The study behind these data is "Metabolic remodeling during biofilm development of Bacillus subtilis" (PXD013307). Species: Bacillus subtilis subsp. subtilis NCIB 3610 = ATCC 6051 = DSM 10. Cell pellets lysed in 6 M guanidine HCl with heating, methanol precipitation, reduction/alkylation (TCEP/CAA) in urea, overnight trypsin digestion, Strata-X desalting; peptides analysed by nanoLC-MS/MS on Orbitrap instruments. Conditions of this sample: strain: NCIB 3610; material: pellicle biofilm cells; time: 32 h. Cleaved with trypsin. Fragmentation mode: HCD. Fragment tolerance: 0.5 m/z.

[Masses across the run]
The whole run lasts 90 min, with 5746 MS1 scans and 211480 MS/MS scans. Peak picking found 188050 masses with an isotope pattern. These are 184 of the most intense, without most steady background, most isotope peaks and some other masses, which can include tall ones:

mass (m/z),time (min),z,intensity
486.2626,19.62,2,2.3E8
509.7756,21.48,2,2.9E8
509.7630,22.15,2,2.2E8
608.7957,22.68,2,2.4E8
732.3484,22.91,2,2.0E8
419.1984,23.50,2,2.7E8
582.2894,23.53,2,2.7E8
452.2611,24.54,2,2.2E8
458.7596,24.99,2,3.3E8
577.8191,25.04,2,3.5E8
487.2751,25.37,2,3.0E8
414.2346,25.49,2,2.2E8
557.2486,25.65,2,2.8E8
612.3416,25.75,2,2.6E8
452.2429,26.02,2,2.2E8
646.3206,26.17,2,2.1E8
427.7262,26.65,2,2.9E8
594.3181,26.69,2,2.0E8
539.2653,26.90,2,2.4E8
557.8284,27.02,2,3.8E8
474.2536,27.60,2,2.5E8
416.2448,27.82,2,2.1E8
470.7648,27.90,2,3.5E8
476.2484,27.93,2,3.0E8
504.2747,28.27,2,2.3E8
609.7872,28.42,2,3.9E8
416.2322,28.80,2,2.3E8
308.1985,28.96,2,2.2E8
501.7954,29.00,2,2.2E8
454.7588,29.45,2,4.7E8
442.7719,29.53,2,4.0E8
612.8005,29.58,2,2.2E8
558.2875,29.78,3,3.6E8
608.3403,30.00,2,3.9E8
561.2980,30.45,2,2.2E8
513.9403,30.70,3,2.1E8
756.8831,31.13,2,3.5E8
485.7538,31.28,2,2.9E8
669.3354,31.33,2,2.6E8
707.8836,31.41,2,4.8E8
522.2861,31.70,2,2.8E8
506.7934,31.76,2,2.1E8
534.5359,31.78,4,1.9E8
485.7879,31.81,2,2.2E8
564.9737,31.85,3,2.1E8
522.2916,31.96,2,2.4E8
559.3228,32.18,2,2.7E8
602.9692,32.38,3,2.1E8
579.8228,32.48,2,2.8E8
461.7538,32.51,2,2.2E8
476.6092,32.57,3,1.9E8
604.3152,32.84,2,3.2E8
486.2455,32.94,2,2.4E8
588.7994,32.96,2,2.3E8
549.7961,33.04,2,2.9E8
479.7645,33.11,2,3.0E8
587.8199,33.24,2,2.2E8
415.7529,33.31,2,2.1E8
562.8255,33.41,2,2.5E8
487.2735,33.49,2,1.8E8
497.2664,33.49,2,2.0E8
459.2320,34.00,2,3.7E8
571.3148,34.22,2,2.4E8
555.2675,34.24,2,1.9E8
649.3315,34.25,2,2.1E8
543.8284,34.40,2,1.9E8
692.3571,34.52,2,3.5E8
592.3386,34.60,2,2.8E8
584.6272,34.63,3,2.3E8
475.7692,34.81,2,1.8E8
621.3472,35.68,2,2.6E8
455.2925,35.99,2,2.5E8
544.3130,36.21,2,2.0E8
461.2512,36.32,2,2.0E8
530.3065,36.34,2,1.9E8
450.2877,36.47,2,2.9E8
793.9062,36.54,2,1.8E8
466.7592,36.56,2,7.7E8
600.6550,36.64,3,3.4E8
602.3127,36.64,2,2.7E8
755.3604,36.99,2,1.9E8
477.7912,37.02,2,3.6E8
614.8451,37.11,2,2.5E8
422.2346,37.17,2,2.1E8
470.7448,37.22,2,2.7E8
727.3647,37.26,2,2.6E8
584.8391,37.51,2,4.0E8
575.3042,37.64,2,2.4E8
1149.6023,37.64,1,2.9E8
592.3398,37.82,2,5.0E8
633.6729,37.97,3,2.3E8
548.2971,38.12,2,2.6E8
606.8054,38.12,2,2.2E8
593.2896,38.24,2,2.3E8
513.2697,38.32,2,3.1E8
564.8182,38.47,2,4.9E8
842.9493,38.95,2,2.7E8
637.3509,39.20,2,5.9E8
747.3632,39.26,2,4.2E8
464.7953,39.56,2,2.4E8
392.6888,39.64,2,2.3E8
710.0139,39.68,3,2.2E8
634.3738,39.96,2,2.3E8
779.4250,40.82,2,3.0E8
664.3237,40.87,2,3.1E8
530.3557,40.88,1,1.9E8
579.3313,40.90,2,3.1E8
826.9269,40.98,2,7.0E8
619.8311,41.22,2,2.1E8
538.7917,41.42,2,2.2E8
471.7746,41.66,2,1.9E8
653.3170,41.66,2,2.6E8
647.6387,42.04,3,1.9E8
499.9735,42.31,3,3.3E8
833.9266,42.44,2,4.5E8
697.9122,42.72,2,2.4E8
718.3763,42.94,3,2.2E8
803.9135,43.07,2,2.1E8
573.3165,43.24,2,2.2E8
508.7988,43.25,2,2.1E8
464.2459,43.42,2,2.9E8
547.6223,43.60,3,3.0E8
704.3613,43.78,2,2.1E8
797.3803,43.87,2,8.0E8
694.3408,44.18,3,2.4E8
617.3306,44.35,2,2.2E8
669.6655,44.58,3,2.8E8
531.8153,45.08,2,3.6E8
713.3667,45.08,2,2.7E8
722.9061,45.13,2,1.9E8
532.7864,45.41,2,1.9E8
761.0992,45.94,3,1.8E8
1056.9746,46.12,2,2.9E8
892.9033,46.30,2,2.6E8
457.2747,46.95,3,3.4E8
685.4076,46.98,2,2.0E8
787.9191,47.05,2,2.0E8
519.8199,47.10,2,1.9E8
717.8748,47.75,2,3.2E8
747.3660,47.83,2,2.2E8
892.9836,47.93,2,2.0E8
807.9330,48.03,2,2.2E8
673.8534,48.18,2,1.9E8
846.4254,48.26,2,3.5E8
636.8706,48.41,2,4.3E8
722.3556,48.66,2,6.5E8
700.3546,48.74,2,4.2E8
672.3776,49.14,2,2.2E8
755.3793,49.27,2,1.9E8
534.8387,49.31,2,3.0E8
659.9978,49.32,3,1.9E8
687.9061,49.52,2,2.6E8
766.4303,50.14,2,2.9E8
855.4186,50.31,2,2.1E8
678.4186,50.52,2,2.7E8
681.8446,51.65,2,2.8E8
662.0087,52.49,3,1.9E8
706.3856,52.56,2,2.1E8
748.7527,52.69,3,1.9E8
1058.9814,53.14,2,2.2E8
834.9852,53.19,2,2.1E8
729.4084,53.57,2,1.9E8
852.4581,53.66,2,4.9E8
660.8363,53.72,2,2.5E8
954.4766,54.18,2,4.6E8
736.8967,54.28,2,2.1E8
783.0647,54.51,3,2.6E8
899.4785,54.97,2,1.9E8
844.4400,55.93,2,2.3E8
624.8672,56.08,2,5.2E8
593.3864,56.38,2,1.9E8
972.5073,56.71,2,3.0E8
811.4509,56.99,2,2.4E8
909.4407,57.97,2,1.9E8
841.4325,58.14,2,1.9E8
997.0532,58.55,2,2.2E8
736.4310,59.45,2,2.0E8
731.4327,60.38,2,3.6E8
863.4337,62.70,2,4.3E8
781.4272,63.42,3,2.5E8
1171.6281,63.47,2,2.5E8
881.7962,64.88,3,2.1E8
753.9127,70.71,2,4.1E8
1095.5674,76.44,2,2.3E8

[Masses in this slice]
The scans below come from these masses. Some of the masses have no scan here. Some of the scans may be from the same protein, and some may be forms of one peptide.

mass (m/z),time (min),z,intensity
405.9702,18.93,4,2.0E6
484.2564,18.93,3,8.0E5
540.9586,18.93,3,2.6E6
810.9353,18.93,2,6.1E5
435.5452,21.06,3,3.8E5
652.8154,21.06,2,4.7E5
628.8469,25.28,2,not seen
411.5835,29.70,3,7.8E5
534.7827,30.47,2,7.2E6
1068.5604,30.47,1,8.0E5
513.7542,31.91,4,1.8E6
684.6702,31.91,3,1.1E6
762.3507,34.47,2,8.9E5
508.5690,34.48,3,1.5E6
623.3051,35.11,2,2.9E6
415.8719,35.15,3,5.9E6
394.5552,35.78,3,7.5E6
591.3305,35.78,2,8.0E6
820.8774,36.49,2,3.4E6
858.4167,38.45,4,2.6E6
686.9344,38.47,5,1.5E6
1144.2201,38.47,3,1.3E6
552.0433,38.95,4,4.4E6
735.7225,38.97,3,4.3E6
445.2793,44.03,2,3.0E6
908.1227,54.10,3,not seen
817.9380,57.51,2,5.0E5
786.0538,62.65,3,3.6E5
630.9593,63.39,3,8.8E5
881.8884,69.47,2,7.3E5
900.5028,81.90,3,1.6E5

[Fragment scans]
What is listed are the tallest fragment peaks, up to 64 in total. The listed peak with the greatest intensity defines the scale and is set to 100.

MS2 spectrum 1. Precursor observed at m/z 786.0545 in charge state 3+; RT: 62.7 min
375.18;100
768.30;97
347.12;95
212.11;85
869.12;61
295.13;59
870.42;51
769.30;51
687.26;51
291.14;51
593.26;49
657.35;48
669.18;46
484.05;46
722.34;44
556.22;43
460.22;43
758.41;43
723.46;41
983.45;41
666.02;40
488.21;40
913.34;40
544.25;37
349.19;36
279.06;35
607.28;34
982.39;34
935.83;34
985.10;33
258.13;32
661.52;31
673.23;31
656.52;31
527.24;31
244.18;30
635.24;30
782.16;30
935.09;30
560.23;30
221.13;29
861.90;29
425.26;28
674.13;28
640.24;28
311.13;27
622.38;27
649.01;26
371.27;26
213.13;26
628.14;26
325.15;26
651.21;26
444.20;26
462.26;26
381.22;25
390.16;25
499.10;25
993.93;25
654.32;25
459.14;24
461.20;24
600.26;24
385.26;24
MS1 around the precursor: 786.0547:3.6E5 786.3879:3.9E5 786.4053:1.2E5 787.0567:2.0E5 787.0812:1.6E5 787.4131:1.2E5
Proposed sequence: PGGYLFFMIPNHLFESSQSGK [99%]
From: Uncharacterized protein YtxK (ytxK, P37876)
Fragment matches:
ion	m/z
b4	375.18
b3	212.11
y3	291.14
y6	593.26
y7	722.34
y12++	666.02
b5	488.21
b8	913.34
y9	982.39
b6	635.24
y16++	935.09
y10++	560.23
y15++	861.90
y12+++	444.20

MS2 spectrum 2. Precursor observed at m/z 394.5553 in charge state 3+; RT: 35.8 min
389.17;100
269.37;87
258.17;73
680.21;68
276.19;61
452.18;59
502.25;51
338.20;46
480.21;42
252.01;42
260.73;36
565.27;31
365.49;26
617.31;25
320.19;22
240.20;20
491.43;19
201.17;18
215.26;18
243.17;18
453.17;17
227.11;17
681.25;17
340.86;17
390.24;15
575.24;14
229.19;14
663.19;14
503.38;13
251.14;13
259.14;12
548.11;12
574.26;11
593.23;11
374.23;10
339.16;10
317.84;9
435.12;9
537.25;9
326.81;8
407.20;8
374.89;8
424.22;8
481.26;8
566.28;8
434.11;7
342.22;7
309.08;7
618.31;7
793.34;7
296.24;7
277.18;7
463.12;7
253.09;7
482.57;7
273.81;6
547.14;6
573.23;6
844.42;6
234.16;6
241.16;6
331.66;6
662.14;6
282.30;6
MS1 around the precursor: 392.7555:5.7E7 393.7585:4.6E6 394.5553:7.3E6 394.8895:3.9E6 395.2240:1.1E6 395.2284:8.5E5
Proposed sequence: SLHNLDILEK [99%]
From: Kinase-associated lipoprotein B (kapB, Q08429)
Fragment matches:
ion	m/z
y3	389.17
b6	680.21
y2	276.19
b4	452.18
y4	502.25
b3	338.20
b5	565.27
y6++ or y9+++	365.49
y5	617.31
b3-H2O	320.19
y8++	491.43
b2	201.17
b4 isotope	453.17
b6 isotope	681.25
b6++	340.86
y3 isotope	390.24
y4 isotope	503.38
y9++	548.11
b4-NH3	435.12
a4	424.22
b5 isotope	566.28
b4-H2O	434.11
y5++	309.08
y5 isotope	618.31
b7	793.34
y7	844.42
b6-H2O++	331.66

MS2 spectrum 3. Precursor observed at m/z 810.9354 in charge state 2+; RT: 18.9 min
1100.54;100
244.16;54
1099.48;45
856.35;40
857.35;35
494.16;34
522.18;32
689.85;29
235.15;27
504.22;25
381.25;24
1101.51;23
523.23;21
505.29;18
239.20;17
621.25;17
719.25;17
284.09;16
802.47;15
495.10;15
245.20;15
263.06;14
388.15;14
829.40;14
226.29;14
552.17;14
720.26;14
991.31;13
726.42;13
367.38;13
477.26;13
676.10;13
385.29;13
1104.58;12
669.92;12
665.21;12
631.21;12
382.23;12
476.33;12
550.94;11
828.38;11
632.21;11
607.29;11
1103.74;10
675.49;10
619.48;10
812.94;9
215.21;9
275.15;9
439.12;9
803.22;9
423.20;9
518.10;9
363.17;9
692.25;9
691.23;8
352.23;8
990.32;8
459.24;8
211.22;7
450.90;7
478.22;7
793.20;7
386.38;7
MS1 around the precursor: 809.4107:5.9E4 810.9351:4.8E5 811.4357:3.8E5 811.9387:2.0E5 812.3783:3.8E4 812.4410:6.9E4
Proposed sequence: AVLTHPAQGDLHHPK [99%]
From: Kinase-associated lipoprotein B (kapB, Q08429)
Fragment matches:
ion	m/z
y2	244.16
y10	1099.48
a5	494.16
b5	522.18
b5-H2O	504.22
y3	381.25
b3	284.09
b4	385.29
y5	631.21
b6	619.48
y4	518.10
y3-H2O	363.17
b10	990.32

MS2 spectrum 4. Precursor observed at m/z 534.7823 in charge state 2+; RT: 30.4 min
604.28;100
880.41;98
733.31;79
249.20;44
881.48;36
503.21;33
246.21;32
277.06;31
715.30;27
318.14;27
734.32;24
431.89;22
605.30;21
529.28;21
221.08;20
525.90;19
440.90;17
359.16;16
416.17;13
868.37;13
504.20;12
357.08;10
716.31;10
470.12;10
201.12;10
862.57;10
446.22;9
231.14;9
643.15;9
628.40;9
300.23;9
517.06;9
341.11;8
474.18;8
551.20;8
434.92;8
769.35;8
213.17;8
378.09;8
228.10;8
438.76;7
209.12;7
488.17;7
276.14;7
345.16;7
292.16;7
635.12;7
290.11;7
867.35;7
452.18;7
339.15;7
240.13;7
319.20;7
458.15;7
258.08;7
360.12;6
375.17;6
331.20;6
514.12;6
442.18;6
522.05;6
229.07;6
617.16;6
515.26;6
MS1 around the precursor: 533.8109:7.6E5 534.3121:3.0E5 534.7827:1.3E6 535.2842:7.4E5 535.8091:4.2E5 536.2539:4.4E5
Proposed sequence: STFETGSIVK [99%]
From: Kinase-associated lipoprotein B (kapB, Q08429)
Fragment matches:
ion	m/z
y6	604.28
y8	880.41
y7	733.31
y8 isotope	881.48
y5	503.21
y2	246.21
y7-H2O	715.30
b3-H2O	318.14
y7 isotope	734.32
y6 isotope	605.30
parent-H2O++	525.90
y8++	440.90
y3	359.16
y5 isotope	504.20
y4	446.22
y3-H2O	341.11
y2-H2O	228.10

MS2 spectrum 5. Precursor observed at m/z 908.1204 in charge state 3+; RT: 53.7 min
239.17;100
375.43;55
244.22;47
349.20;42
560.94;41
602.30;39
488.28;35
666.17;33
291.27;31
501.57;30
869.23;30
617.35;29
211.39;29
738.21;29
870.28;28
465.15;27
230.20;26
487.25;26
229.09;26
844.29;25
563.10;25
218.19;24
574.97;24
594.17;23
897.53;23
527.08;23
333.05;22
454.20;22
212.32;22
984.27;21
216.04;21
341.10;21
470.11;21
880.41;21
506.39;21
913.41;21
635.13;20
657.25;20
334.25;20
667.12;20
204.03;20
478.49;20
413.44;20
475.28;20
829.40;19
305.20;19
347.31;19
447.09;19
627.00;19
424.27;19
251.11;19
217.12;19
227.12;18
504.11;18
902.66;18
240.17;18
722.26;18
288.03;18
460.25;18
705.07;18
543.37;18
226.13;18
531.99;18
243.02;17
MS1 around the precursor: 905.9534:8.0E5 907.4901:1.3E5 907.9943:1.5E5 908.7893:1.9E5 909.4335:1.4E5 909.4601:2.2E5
Proposed sequence: HTKPGGYLFFMIPNHLFESSQSGK [90%]
From: Uncharacterized protein YtxK (ytxK, P37876)
Fragment matches:
ion	m/z
b2	239.17
b3-H2O	349.20
y12++	666.17
y3	291.27
b9++	501.57
b10++ or y15+++	574.97
y5	506.39
y2	204.03

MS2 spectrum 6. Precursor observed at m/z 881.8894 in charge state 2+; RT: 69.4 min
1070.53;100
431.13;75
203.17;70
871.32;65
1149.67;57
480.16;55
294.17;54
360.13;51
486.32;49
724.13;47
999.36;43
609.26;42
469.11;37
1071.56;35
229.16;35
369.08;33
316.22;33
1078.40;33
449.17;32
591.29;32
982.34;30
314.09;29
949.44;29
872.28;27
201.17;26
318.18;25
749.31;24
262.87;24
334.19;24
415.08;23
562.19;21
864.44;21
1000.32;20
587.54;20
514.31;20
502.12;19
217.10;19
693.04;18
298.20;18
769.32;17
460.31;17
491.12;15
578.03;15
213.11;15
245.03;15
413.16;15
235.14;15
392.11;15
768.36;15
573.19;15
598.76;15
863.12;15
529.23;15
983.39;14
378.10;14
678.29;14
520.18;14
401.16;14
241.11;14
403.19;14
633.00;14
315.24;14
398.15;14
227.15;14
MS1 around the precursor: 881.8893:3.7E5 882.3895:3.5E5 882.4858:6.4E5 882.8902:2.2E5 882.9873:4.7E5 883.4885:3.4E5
Proposed sequence: AMLDMMAQFDEWFK [99%]
From: Uncharacterized protein YtxK (ytxK, P37876)
Fragment matches:
ion	m/z
y8	1070.53
b4	431.13
b2	203.17
y6	871.32
y3	480.16
y2	294.17
y5	724.13
y7	999.36
y4	609.26
y8 isotope	1071.56
b3	316.22
y6 isotope	872.28
b5	562.19
y7 isotope	1000.32
b6	693.04
b3-H2O	298.20
b4-H2O	413.16
a4	403.19

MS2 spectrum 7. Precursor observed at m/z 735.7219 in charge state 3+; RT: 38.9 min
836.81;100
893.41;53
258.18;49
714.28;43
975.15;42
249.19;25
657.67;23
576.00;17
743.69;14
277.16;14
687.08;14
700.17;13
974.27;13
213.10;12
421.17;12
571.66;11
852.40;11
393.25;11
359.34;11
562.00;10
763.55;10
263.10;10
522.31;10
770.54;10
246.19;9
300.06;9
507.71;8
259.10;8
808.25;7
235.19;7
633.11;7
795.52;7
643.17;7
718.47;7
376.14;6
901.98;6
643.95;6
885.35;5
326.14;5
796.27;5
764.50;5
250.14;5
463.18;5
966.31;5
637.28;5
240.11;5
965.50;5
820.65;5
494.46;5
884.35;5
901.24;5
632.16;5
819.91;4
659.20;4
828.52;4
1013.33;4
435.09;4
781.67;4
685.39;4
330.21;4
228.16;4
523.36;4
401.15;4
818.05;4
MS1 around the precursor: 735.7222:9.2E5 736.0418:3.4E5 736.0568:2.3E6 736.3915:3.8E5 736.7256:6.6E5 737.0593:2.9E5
Proposed sequence: TGVYIGEITAC[Carbamidomethyl]RPQHYLVK [99%]
From: Kinase-associated lipoprotein B (kapB, Q08429)
Fragment matches:
ion	m/z
y14++	836.81
y15++	893.41
b3	258.18
y12++	743.69
y11++ or b18+++	687.08
b4	421.17
a4	393.25
y3	359.34
b15+++	562.00
y4	522.31
y2	246.19
b3-H2O	240.11
y5++	330.21
y2-H2O	228.16
y4 isotope	523.36

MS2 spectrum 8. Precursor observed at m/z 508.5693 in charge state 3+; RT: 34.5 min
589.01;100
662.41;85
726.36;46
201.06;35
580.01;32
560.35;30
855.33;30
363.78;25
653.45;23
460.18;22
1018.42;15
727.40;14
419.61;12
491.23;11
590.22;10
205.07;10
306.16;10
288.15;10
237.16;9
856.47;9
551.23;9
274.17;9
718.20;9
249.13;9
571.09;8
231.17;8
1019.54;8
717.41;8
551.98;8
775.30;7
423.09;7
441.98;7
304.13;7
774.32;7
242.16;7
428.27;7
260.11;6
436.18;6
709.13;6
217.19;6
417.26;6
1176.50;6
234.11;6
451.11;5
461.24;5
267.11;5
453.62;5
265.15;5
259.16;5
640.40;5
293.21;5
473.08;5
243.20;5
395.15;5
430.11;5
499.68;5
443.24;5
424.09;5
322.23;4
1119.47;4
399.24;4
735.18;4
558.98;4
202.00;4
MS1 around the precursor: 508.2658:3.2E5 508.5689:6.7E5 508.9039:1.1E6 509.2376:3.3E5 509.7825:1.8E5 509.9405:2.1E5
Proposed sequence: AEFGTYEHEWVR [99%]
From: Uncharacterized protein YtxK (ytxK, P37876)
Fragment matches:
ion	m/z
y9++	589.01
y10++	662.41
y5	726.36
b2	201.06
y9-H2O++	580.01
y8++	560.35
y6	855.33
y5++	363.78
y10-H2O++	653.45
y3	460.18
y7	1018.42
y5 isotope	727.40
y6-NH3++ or y6-H2O++	419.61
y6 isotope	856.47
y8-H2O++	551.23
y2	274.17
y7 isotope	1019.54
y6++	428.27
y9	1176.50
y3 isotope	461.24
y3-NH3	443.24
y8	1119.47

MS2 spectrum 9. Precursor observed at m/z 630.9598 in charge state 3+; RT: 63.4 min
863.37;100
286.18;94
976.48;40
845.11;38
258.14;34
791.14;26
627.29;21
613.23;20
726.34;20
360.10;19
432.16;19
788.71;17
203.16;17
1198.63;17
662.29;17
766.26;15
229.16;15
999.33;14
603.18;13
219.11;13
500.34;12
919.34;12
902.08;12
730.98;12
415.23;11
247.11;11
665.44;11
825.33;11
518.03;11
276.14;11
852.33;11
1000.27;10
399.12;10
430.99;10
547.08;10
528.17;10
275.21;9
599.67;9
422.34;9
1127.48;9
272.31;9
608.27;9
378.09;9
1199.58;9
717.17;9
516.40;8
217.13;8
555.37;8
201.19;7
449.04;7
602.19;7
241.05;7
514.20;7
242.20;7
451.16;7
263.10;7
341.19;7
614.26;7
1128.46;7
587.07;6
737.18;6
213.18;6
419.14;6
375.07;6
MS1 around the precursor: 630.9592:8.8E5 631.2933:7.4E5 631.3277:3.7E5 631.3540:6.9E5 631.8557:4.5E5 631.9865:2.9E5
Compared with scan 6, the neutral mass is about 128.09 Da heavier. Shared peaks include that scan's b2. Shifted by that mass: that scan's y2 to 422.34 (y3 here), y3 to 608.27 (y4 here), y5 to 852.33 (y6 here), y6 to 999.33 (y7 here), y7 to 1127.48 (y8 here).
Proposed sequence: AMLDMMAQFDEWFKK [99%]
From: Uncharacterized protein YtxK (ytxK, P37876)
Fragment matches:
ion	m/z
y13++	845.11
y2-NH3	258.14
b12-H2O++	726.34
y12++	788.71
b2	203.16
y9	1198.63
y7	999.33
y7++	500.34
y11++	730.98
y10++	665.44
y6	852.33
y7 isotope	1000.27
y2	275.21
y9++	599.67
y3	422.34
y8	1127.48
y4	608.27
y9 isotope	1199.58
y8-H2O++	555.37
y8 isotope	1128.46

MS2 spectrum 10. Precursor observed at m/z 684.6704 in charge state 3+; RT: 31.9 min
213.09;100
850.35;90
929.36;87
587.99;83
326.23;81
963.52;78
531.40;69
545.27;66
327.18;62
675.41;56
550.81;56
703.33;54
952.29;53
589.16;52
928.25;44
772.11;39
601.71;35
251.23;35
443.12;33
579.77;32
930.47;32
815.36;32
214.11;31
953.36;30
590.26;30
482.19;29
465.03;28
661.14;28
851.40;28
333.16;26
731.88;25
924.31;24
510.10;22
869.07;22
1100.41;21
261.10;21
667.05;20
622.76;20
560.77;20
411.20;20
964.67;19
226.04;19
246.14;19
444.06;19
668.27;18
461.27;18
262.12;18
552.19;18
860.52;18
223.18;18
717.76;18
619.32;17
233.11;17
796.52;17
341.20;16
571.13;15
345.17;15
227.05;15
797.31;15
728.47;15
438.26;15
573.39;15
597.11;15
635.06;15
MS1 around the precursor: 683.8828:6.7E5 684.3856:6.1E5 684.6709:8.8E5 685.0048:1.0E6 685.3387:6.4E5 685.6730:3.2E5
Proposed sequence: ADEGHSFAHHLFIEQSVK [99%]
From: Uncharacterized protein YtxK (ytxK, P37876)
Fragment matches:
ion	m/z
y7	850.35
y8	963.52
b14+++	531.40
b10++	545.27
b12++	675.41
y9++	550.81
y6	703.33
b9	952.29
y13++	772.11
b11++	601.71
y15+++	579.77
b8	815.36
y5	590.26
a5 or y8++	482.19
y17+++	661.14
y7 isotope	851.40
y3	333.16
b13++	731.88
b5	510.10
y15++	869.07
y9	1100.41
y16+++	622.76
y14+++	560.77
y8 isotope	964.67
y2	246.14
y4	461.27
b15++	860.52
y10++	619.32
b14++	796.52
y12++	728.47
b6	597.11

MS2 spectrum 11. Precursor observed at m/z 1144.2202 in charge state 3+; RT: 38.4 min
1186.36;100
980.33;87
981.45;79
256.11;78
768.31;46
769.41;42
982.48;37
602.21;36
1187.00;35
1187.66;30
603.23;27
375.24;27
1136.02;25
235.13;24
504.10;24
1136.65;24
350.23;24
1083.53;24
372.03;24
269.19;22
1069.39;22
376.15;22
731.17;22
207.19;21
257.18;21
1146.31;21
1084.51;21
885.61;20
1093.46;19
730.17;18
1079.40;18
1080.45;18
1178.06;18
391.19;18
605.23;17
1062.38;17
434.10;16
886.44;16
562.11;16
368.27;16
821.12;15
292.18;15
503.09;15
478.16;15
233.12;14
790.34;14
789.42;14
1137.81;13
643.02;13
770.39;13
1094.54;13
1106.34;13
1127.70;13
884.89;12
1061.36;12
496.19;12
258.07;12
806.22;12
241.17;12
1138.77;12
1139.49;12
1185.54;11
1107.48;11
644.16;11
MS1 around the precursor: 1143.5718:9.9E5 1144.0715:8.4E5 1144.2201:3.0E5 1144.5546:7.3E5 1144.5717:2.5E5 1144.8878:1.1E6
Proposed sequence: ALAYGEQTNIPHHMVKPYDGEVPDYTESLR [90%]
From: Kinase-associated lipoprotein B (kapB, Q08429)
Fragment matches:
ion	m/z
y8	980.33
b3	256.11
y6	768.31
y3	375.24
y4	504.10
b19++	1083.53
y9	1079.40
y5 or b6	605.23
y15++	884.89
b10 or y9-H2O	1061.36
y20++	1185.54

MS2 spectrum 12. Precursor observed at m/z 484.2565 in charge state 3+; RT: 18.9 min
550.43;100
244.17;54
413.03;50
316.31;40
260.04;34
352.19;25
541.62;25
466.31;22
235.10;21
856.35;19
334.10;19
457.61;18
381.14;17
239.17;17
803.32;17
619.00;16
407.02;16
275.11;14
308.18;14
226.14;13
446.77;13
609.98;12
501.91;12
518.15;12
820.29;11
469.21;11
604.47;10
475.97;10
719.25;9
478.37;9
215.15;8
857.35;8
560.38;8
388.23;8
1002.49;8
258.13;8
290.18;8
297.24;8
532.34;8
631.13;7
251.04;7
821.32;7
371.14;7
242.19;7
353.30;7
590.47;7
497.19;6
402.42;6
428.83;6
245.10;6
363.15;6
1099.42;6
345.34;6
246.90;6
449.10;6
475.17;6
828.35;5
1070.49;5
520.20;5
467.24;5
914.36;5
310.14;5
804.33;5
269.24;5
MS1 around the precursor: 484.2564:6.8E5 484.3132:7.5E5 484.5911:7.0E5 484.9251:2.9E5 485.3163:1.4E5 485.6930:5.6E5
Against scan 3, the neutral mass is about 170.11 Da lighter. The two peak together, so the shorter may have broken off the longer in the ion source. The peaks in common include that scan's y2, y3, y4 and y10. Moved by the same mass: that scan's b4 to 215.15 (b2 here), b5 to 352.19 (b3 here), b6 to 449.10 (b4 here), b10 to 820.29 (b8 here).
Proposed sequence: LTHPAQGDLHHPK [99%]
From: Kinase-associated lipoprotein B (kapB, Q08429)
Fragment matches:
ion	m/z
y10++	550.43
y2	244.17
y11+++	413.03
y5++	316.31
b3	352.19
y8++	466.31
b3-H2O	334.10
y3	381.14
y7	803.32
y11++	619.00
y2-H2O	226.14
y12+++	446.77
y9++	501.91
y4	518.15
b8	820.29
b11++	604.47
parent-H2O+++	478.37
b2	215.15
y9	1002.49
b8 isotope	821.32
y3-H2O	363.15
y10	1099.42
b4	449.10
b10	1070.49
b5	520.20
y8-NH3	914.36
y7 isotope	804.33

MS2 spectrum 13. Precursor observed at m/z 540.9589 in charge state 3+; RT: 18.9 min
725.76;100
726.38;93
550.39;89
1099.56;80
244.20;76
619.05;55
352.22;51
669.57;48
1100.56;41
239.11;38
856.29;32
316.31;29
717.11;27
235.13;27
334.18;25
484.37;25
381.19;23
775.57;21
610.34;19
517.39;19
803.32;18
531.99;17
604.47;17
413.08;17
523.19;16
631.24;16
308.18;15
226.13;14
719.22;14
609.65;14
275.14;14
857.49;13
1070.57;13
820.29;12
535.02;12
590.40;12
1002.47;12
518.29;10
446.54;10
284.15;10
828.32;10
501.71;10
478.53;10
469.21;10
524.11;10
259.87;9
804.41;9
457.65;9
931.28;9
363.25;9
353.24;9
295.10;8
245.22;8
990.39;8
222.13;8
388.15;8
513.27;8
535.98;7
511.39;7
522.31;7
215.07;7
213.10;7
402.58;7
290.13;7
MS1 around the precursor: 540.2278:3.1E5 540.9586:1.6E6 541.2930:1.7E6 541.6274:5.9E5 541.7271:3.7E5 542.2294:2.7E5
Same neutral mass as scan 3, at another charge and at about the same time. Shared peaks include that scan's b3, b5, b10, y2, y3, y5 and y10.
Proposed sequence: AVLTHPAQGDLHHPK [99%]
From: Kinase-associated lipoprotein B (kapB, Q08429)
Fragment matches:
ion	m/z
y13++	725.76
y10++	550.39
y10	1099.56
y2	244.20
y11++	619.05
y12++	669.57
y10 isotope	1100.56
y5++	316.31
y13+++	484.37
y3	381.19
y14++	775.57
y14+++	517.39
y7	803.32
y11+++	413.08
y5	631.24
y2-H2O	226.13
parent-H2O+++	535.02
y9	1002.47
b3	284.15
y9++	501.71
y4++	259.87
y7 isotope	804.41
y8	931.28
y3-H2O	363.25
b10	990.39
b5	522.31
y7++	402.58

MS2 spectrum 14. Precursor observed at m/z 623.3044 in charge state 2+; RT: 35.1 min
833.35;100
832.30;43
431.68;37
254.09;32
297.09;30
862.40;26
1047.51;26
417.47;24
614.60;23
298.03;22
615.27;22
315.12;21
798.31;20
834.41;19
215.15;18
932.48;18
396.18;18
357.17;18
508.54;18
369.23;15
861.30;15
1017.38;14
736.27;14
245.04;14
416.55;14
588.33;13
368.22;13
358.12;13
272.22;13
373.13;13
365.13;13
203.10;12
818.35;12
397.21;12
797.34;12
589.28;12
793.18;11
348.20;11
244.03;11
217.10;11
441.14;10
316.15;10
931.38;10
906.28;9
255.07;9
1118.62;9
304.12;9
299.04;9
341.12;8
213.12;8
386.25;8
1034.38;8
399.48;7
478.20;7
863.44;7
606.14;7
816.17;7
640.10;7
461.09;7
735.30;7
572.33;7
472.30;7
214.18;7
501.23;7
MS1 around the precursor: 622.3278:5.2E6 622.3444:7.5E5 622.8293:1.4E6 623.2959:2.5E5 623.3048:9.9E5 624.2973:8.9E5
Proposed sequence: QADVPFFHER [99%]
From: Kinase-associated lipoprotein B (kapB, Q08429)
Fragment matches:
ion	m/z
y6	832.30
b3-H2O	297.09
parent-H2O++	614.60
b3	315.12
b4-H2O	396.18
y4	588.33
y5++	368.22
y3	441.14
y7	931.38
y2	304.12
a4	386.25
y5	735.30

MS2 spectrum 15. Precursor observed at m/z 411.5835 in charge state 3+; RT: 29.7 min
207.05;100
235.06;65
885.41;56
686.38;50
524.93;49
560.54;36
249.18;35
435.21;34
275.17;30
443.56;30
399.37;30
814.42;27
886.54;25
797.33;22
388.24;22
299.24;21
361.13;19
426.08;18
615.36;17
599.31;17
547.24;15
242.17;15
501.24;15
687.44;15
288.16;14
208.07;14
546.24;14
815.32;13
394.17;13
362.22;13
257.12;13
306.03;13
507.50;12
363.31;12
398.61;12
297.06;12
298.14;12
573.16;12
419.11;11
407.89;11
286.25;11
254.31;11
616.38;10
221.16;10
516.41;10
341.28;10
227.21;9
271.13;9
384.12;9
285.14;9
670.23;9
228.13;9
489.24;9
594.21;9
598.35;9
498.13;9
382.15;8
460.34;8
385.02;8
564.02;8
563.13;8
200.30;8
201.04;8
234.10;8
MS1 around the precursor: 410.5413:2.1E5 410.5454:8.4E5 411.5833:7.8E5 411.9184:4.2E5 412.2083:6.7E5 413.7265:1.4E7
Proposed sequence: IAYAQANLLKK [99%]
From: Uncharacterized protein YtxK (ytxK, P37876)
Fragment matches:
ion	m/z
y8	885.41
y6	686.38
y9++	524.93
y10++	560.54
y2	275.17
y7	814.42
y8 isotope	886.54
y3	388.24
y5	615.36
b5	547.24
y4	501.24
y6 isotope	687.44
y7 isotope	815.32
y2-H2O	257.12
b4	419.11
y7++	407.89

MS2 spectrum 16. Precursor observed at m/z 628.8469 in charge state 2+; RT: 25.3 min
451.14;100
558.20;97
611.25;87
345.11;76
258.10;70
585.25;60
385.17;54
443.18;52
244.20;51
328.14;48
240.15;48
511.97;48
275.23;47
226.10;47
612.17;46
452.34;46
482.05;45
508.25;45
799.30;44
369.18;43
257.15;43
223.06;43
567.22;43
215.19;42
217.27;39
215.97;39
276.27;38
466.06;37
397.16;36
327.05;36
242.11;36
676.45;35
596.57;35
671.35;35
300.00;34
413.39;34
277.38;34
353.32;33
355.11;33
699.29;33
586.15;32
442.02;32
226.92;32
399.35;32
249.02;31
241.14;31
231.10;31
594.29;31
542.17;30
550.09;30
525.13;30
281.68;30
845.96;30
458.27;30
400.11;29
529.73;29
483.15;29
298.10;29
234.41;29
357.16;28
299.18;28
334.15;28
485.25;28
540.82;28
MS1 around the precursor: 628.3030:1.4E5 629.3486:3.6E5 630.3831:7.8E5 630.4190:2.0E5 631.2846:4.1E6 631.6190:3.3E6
Proposed sequence: TDQLKLPADQK [99%]
From: Uncharacterized protein YtxK (ytxK, P37876)
Fragment matches:
ion	m/z
y5	558.20
b3	345.11
y2	275.23
y7	799.30
y2-H2O	257.15
y6	671.35
b6	699.29
b4	458.27

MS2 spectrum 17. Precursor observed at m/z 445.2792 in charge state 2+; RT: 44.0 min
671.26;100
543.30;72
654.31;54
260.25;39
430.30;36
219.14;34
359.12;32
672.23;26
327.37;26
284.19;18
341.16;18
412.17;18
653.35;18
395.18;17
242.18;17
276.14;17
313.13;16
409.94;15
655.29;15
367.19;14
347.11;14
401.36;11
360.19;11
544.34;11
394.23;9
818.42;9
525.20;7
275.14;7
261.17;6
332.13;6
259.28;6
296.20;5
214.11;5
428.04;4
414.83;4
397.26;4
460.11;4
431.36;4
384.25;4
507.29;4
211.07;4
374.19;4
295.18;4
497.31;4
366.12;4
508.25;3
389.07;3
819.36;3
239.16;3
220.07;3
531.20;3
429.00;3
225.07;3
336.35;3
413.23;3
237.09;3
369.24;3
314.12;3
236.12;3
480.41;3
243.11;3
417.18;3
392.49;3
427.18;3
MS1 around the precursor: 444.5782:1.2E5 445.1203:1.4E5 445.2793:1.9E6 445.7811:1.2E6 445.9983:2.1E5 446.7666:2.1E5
Proposed sequence: AFQLAVLK [99%]
From: Uncharacterized protein YtxK (ytxK, P37876)
Fragment matches:
ion	m/z
y6	671.26
y5	543.30
y2	260.25
y4	430.30
b2	219.14
y3	359.12
y6 isotope	672.23
y3-H2O	341.16
y2-H2O	242.18
y7++	409.94
b3	347.11
y3 isotope	360.19
y5 isotope	544.34
y7	818.42
b4	460.11
y4 isotope	431.36
y7 isotope	819.36
b5	531.20

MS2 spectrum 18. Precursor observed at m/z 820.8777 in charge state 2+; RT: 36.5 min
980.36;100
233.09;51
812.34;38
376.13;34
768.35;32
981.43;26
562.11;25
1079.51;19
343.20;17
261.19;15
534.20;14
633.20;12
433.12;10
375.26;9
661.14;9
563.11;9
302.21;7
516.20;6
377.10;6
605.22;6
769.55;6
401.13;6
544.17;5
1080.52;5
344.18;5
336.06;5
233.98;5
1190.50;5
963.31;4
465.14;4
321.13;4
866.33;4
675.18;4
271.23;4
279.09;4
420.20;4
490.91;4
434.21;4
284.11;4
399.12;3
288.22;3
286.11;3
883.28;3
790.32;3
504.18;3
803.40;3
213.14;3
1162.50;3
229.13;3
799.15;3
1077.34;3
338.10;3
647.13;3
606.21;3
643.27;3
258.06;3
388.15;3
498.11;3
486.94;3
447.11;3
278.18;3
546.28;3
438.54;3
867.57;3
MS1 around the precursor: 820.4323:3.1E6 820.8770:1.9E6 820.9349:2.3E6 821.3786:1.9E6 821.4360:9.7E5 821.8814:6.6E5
Relative to scan 11, this peptide measures about 1789.90 Da lighter. Recurring here: that scan's y3, y4, y6, y8 and y9.
Proposed sequence: PYDGEVPDYTESLR [99%]
From: Kinase-associated lipoprotein B (kapB, Q08429)
Fragment matches:
ion	m/z
y8	980.36
a2	233.09
b3	376.13
y6	768.35
y8 isotope	981.43
b5	562.11
y9	1079.51
b2	261.19
a5	534.20
a6 or y11++	633.20
b4	433.12
y3	375.26
b6	661.14
b5 isotope	563.11
b3 isotope	377.10
y5	605.22
b5-H2O	544.17
y9 isotope	1080.52
y10-H2O	1190.50
y8-NH3	963.31
y7-NH3	866.33
y2-NH3	271.23
b4 isotope	434.21
y2	288.22
y7	883.28
y4	504.18
y5 isotope	606.21
b6-H2O	643.27

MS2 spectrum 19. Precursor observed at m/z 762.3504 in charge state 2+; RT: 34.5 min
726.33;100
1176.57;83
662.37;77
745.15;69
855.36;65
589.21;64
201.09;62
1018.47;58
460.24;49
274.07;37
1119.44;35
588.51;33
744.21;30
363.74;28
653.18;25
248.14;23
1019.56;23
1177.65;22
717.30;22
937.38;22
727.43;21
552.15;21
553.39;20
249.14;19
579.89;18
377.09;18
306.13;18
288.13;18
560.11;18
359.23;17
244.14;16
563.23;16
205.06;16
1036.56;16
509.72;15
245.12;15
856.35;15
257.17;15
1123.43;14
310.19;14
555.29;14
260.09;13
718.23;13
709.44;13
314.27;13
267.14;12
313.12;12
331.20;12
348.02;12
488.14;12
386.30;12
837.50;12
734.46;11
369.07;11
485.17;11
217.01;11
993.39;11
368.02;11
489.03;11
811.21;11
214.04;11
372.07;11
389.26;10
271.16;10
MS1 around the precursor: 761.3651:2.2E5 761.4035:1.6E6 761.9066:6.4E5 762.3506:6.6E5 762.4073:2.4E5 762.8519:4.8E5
Same neutral mass as scan 8, at another charge and at about the same time. The peaks in common include that scan's y2, y3, y5, y6, y7, y8, y9 and y10++.
Proposed sequence: AEFGTYEHEWVR [99%]
From: Uncharacterized protein YtxK (ytxK, P37876)
Fragment matches:
ion	m/z
y5	726.33
y9	1176.57
y10++	662.37
y6	855.36
y4	589.21
b2	201.09
y7	1018.47
y3	460.24
y2	274.07
y8	1119.44
y7 isotope	1019.56
y9 isotope	1177.65
y5 isotope	727.43
a4	377.09
y7++	509.72
y6 isotope	856.35
y2-NH3	257.17
b3	348.02
b5-H2O	488.14

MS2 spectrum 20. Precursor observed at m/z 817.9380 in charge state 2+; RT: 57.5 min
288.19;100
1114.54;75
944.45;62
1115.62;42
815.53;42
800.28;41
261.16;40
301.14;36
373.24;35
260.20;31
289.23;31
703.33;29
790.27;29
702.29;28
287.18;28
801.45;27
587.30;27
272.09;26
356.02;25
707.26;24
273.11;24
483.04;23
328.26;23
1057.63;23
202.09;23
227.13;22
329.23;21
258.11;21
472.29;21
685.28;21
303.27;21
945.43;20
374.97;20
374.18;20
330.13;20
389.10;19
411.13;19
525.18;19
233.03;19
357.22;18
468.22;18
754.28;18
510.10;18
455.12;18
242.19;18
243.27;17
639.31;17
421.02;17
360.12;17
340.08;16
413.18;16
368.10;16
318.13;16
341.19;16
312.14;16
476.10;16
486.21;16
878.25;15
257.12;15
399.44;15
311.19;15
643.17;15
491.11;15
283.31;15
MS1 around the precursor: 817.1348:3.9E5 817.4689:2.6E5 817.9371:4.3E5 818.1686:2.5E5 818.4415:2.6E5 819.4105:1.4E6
Proposed sequence: TANSFGIEIDDVLLK [99%]
From: Uncharacterized protein YtxK (ytxK, P37876)
Fragment matches:
ion	m/z
y10	1114.54
y8	944.45
y10 isotope	1115.62
y7	815.53
y3	373.24
y2	260.20
y6	702.29
b3	287.18
y5	587.30
b4-H2O	356.02
y9	1057.63
y4	472.29
y6-NH3	685.28
y8 isotope	945.43
y2-H2O	242.19

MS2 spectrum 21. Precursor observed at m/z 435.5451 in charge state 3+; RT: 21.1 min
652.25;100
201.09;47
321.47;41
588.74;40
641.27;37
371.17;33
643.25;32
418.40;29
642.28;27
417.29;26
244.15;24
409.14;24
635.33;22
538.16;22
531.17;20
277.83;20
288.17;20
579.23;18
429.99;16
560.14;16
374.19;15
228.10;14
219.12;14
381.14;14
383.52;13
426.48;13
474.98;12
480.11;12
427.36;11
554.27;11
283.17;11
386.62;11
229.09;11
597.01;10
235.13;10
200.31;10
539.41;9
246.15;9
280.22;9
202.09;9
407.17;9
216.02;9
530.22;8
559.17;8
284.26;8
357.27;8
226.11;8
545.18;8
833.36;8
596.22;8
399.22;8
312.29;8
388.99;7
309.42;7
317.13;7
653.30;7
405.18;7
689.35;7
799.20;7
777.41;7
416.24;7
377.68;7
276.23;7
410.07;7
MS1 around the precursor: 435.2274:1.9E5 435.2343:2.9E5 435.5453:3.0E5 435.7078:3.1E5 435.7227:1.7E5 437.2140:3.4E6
Proposed sequence: LNEDGSEWAKR [98%]
From: Kinase-associated lipoprotein B (kapB, Q08429)
Fragment matches:
ion	m/z
y7++	417.29
y4	560.14
y3	374.19
b2	228.10
y8++	474.98
b3 or y3-NH3	357.27
y7	833.36
y10++	596.22
y6++	388.99
y5	689.35

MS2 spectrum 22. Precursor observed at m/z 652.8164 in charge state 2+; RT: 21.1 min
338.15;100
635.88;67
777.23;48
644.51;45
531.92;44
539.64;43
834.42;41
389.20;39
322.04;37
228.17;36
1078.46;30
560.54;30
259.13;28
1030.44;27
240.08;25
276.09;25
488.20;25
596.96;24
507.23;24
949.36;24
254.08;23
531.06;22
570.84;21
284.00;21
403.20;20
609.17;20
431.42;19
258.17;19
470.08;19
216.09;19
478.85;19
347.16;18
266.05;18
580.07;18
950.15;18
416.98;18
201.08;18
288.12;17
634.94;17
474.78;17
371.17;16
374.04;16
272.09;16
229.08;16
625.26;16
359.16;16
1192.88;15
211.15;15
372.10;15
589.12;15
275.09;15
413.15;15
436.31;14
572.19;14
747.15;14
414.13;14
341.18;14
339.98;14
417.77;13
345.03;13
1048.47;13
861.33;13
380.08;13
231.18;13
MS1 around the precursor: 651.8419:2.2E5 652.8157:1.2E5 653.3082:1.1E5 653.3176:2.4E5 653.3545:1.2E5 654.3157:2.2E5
Same neutral mass as scan 21, at another charge and at about the same time. The peaks in common include that scan's b2, y3, y4, y6++ and y8++.
Proposed sequence: LNEDGSEWAKR [98%]
From: Kinase-associated lipoprotein B (kapB, Q08429)
Fragment matches:
ion	m/z
y9++	539.64
y6++	389.20
b2	228.17
y4	560.54
y8++	474.78
y3	374.04
b2-NH3	211.15

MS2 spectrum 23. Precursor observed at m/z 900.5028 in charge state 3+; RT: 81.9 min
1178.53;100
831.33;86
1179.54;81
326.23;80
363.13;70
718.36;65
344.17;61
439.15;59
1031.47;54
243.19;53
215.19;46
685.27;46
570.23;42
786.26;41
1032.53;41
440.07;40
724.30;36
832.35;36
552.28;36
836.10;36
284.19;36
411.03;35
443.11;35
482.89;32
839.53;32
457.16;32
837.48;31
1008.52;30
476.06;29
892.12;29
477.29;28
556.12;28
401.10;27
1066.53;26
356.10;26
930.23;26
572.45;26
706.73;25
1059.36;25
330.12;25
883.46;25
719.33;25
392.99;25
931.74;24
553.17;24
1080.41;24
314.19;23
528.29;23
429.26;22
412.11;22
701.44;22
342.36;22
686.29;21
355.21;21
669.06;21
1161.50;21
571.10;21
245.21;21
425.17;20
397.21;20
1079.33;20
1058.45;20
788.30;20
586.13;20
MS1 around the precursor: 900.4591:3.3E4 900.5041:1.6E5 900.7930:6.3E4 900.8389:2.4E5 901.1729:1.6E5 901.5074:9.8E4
Proposed sequence: ELTILDPALGTGNLLFTVLNQLSEK [99%]
From: Uncharacterized protein YtxK (ytxK, P37876)
Fragment matches:
ion	m/z
y10	1178.53
y7	831.33
y10 isotope	1179.54
y3	363.13
y6	718.36
b3	344.17
b4-H2O	439.15
y9	1031.47
b2	243.19
a2	215.19
b6	685.27
b5	570.23
y9 isotope	1032.53
y7 isotope	832.35
b5-H2O	552.28
b4	457.16
y19++	1008.52
y4	476.06
y6 isotope	719.33
b6 isotope	686.29
y10-NH3	1161.50
b5 isotope	571.10
y14++	788.30
y5-H2O	586.13

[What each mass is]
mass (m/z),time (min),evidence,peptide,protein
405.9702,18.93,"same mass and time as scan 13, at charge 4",AVLTHPAQGDLHHPK,kapB
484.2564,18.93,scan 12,LTHPAQGDLHHPK,kapB
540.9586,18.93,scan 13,AVLTHPAQGDLHHPK,kapB
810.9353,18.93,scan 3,AVLTHPAQGDLHHPK,kapB
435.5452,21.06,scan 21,LNEDGSEWAKR,kapB
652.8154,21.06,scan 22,LNEDGSEWAKR,kapB
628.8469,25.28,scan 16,TDQLKLPADQK,ytxK
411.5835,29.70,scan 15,IAYAQANLLKK,ytxK
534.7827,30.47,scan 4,STFETGSIVK,kapB
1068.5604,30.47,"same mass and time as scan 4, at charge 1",STFETGSIVK,kapB
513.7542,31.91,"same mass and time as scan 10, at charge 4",ADEGHSFAHHLFIEQSVK,ytxK
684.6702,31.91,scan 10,ADEGHSFAHHLFIEQSVK,ytxK
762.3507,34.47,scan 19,AEFGTYEHEWVR,ytxK
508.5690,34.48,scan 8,AEFGTYEHEWVR,ytxK
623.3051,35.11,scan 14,QADVPFFHER,kapB
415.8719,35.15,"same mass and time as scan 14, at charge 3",QADVPFFHER,kapB
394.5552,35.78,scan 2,SLHNLDILEK,kapB
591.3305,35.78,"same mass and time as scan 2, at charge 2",SLHNLDILEK,kapB
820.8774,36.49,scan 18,PYDGEVPDYTESLR,kapB
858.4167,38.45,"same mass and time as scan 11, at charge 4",ALAYGEQTNIPHHMVKPYDGEVPDYTESLR,kapB
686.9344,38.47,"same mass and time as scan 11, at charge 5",ALAYGEQTNIPHHMVKPYDGEVPDYTESLR,kapB
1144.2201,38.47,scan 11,ALAYGEQTNIPHHMVKPYDGEVPDYTESLR,kapB
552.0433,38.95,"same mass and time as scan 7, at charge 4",TGVYIGEITAC[Carbamidomethyl]RPQHYLVK,kapB
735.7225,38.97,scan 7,TGVYIGEITAC[Carbamidomethyl]RPQHYLVK,kapB
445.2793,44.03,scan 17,AFQLAVLK,ytxK
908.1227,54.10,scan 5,HTKPGGYLFFMIPNHLFESSQSGK,ytxK
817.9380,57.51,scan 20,TANSFGIEIDDVLLK,ytxK
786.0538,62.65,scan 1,PGGYLFFMIPNHLFESSQSGK,ytxK
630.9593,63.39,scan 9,AMLDMMAQFDEWFKK,ytxK
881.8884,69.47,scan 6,AMLDMMAQFDEWFK,ytxK
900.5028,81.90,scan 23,ELTILDPALGTGNLLFTVLNQLSEK,ytxK

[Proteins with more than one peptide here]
- Scans 1, 5, 6, 8, 9, 10, 15, 16, 17, 19, 20 and 23: 11 peptides of Uncharacterized protein YtxK (ytxK, P37876). These scans cover residues 44-54, 65-76, 78-85, 119-169, 212-253 and 313-327 of its 329 residues.
- Scans 2, 3, 4, 7, 11, 12, 13, 14, 18, 21 and 22: 9 peptides of Kinase-associated lipoprotein B (kapB, Q08429). These scans cover residues 2-11, 16-34, 37-61, 63-92 and 102-122 of its 128 residues.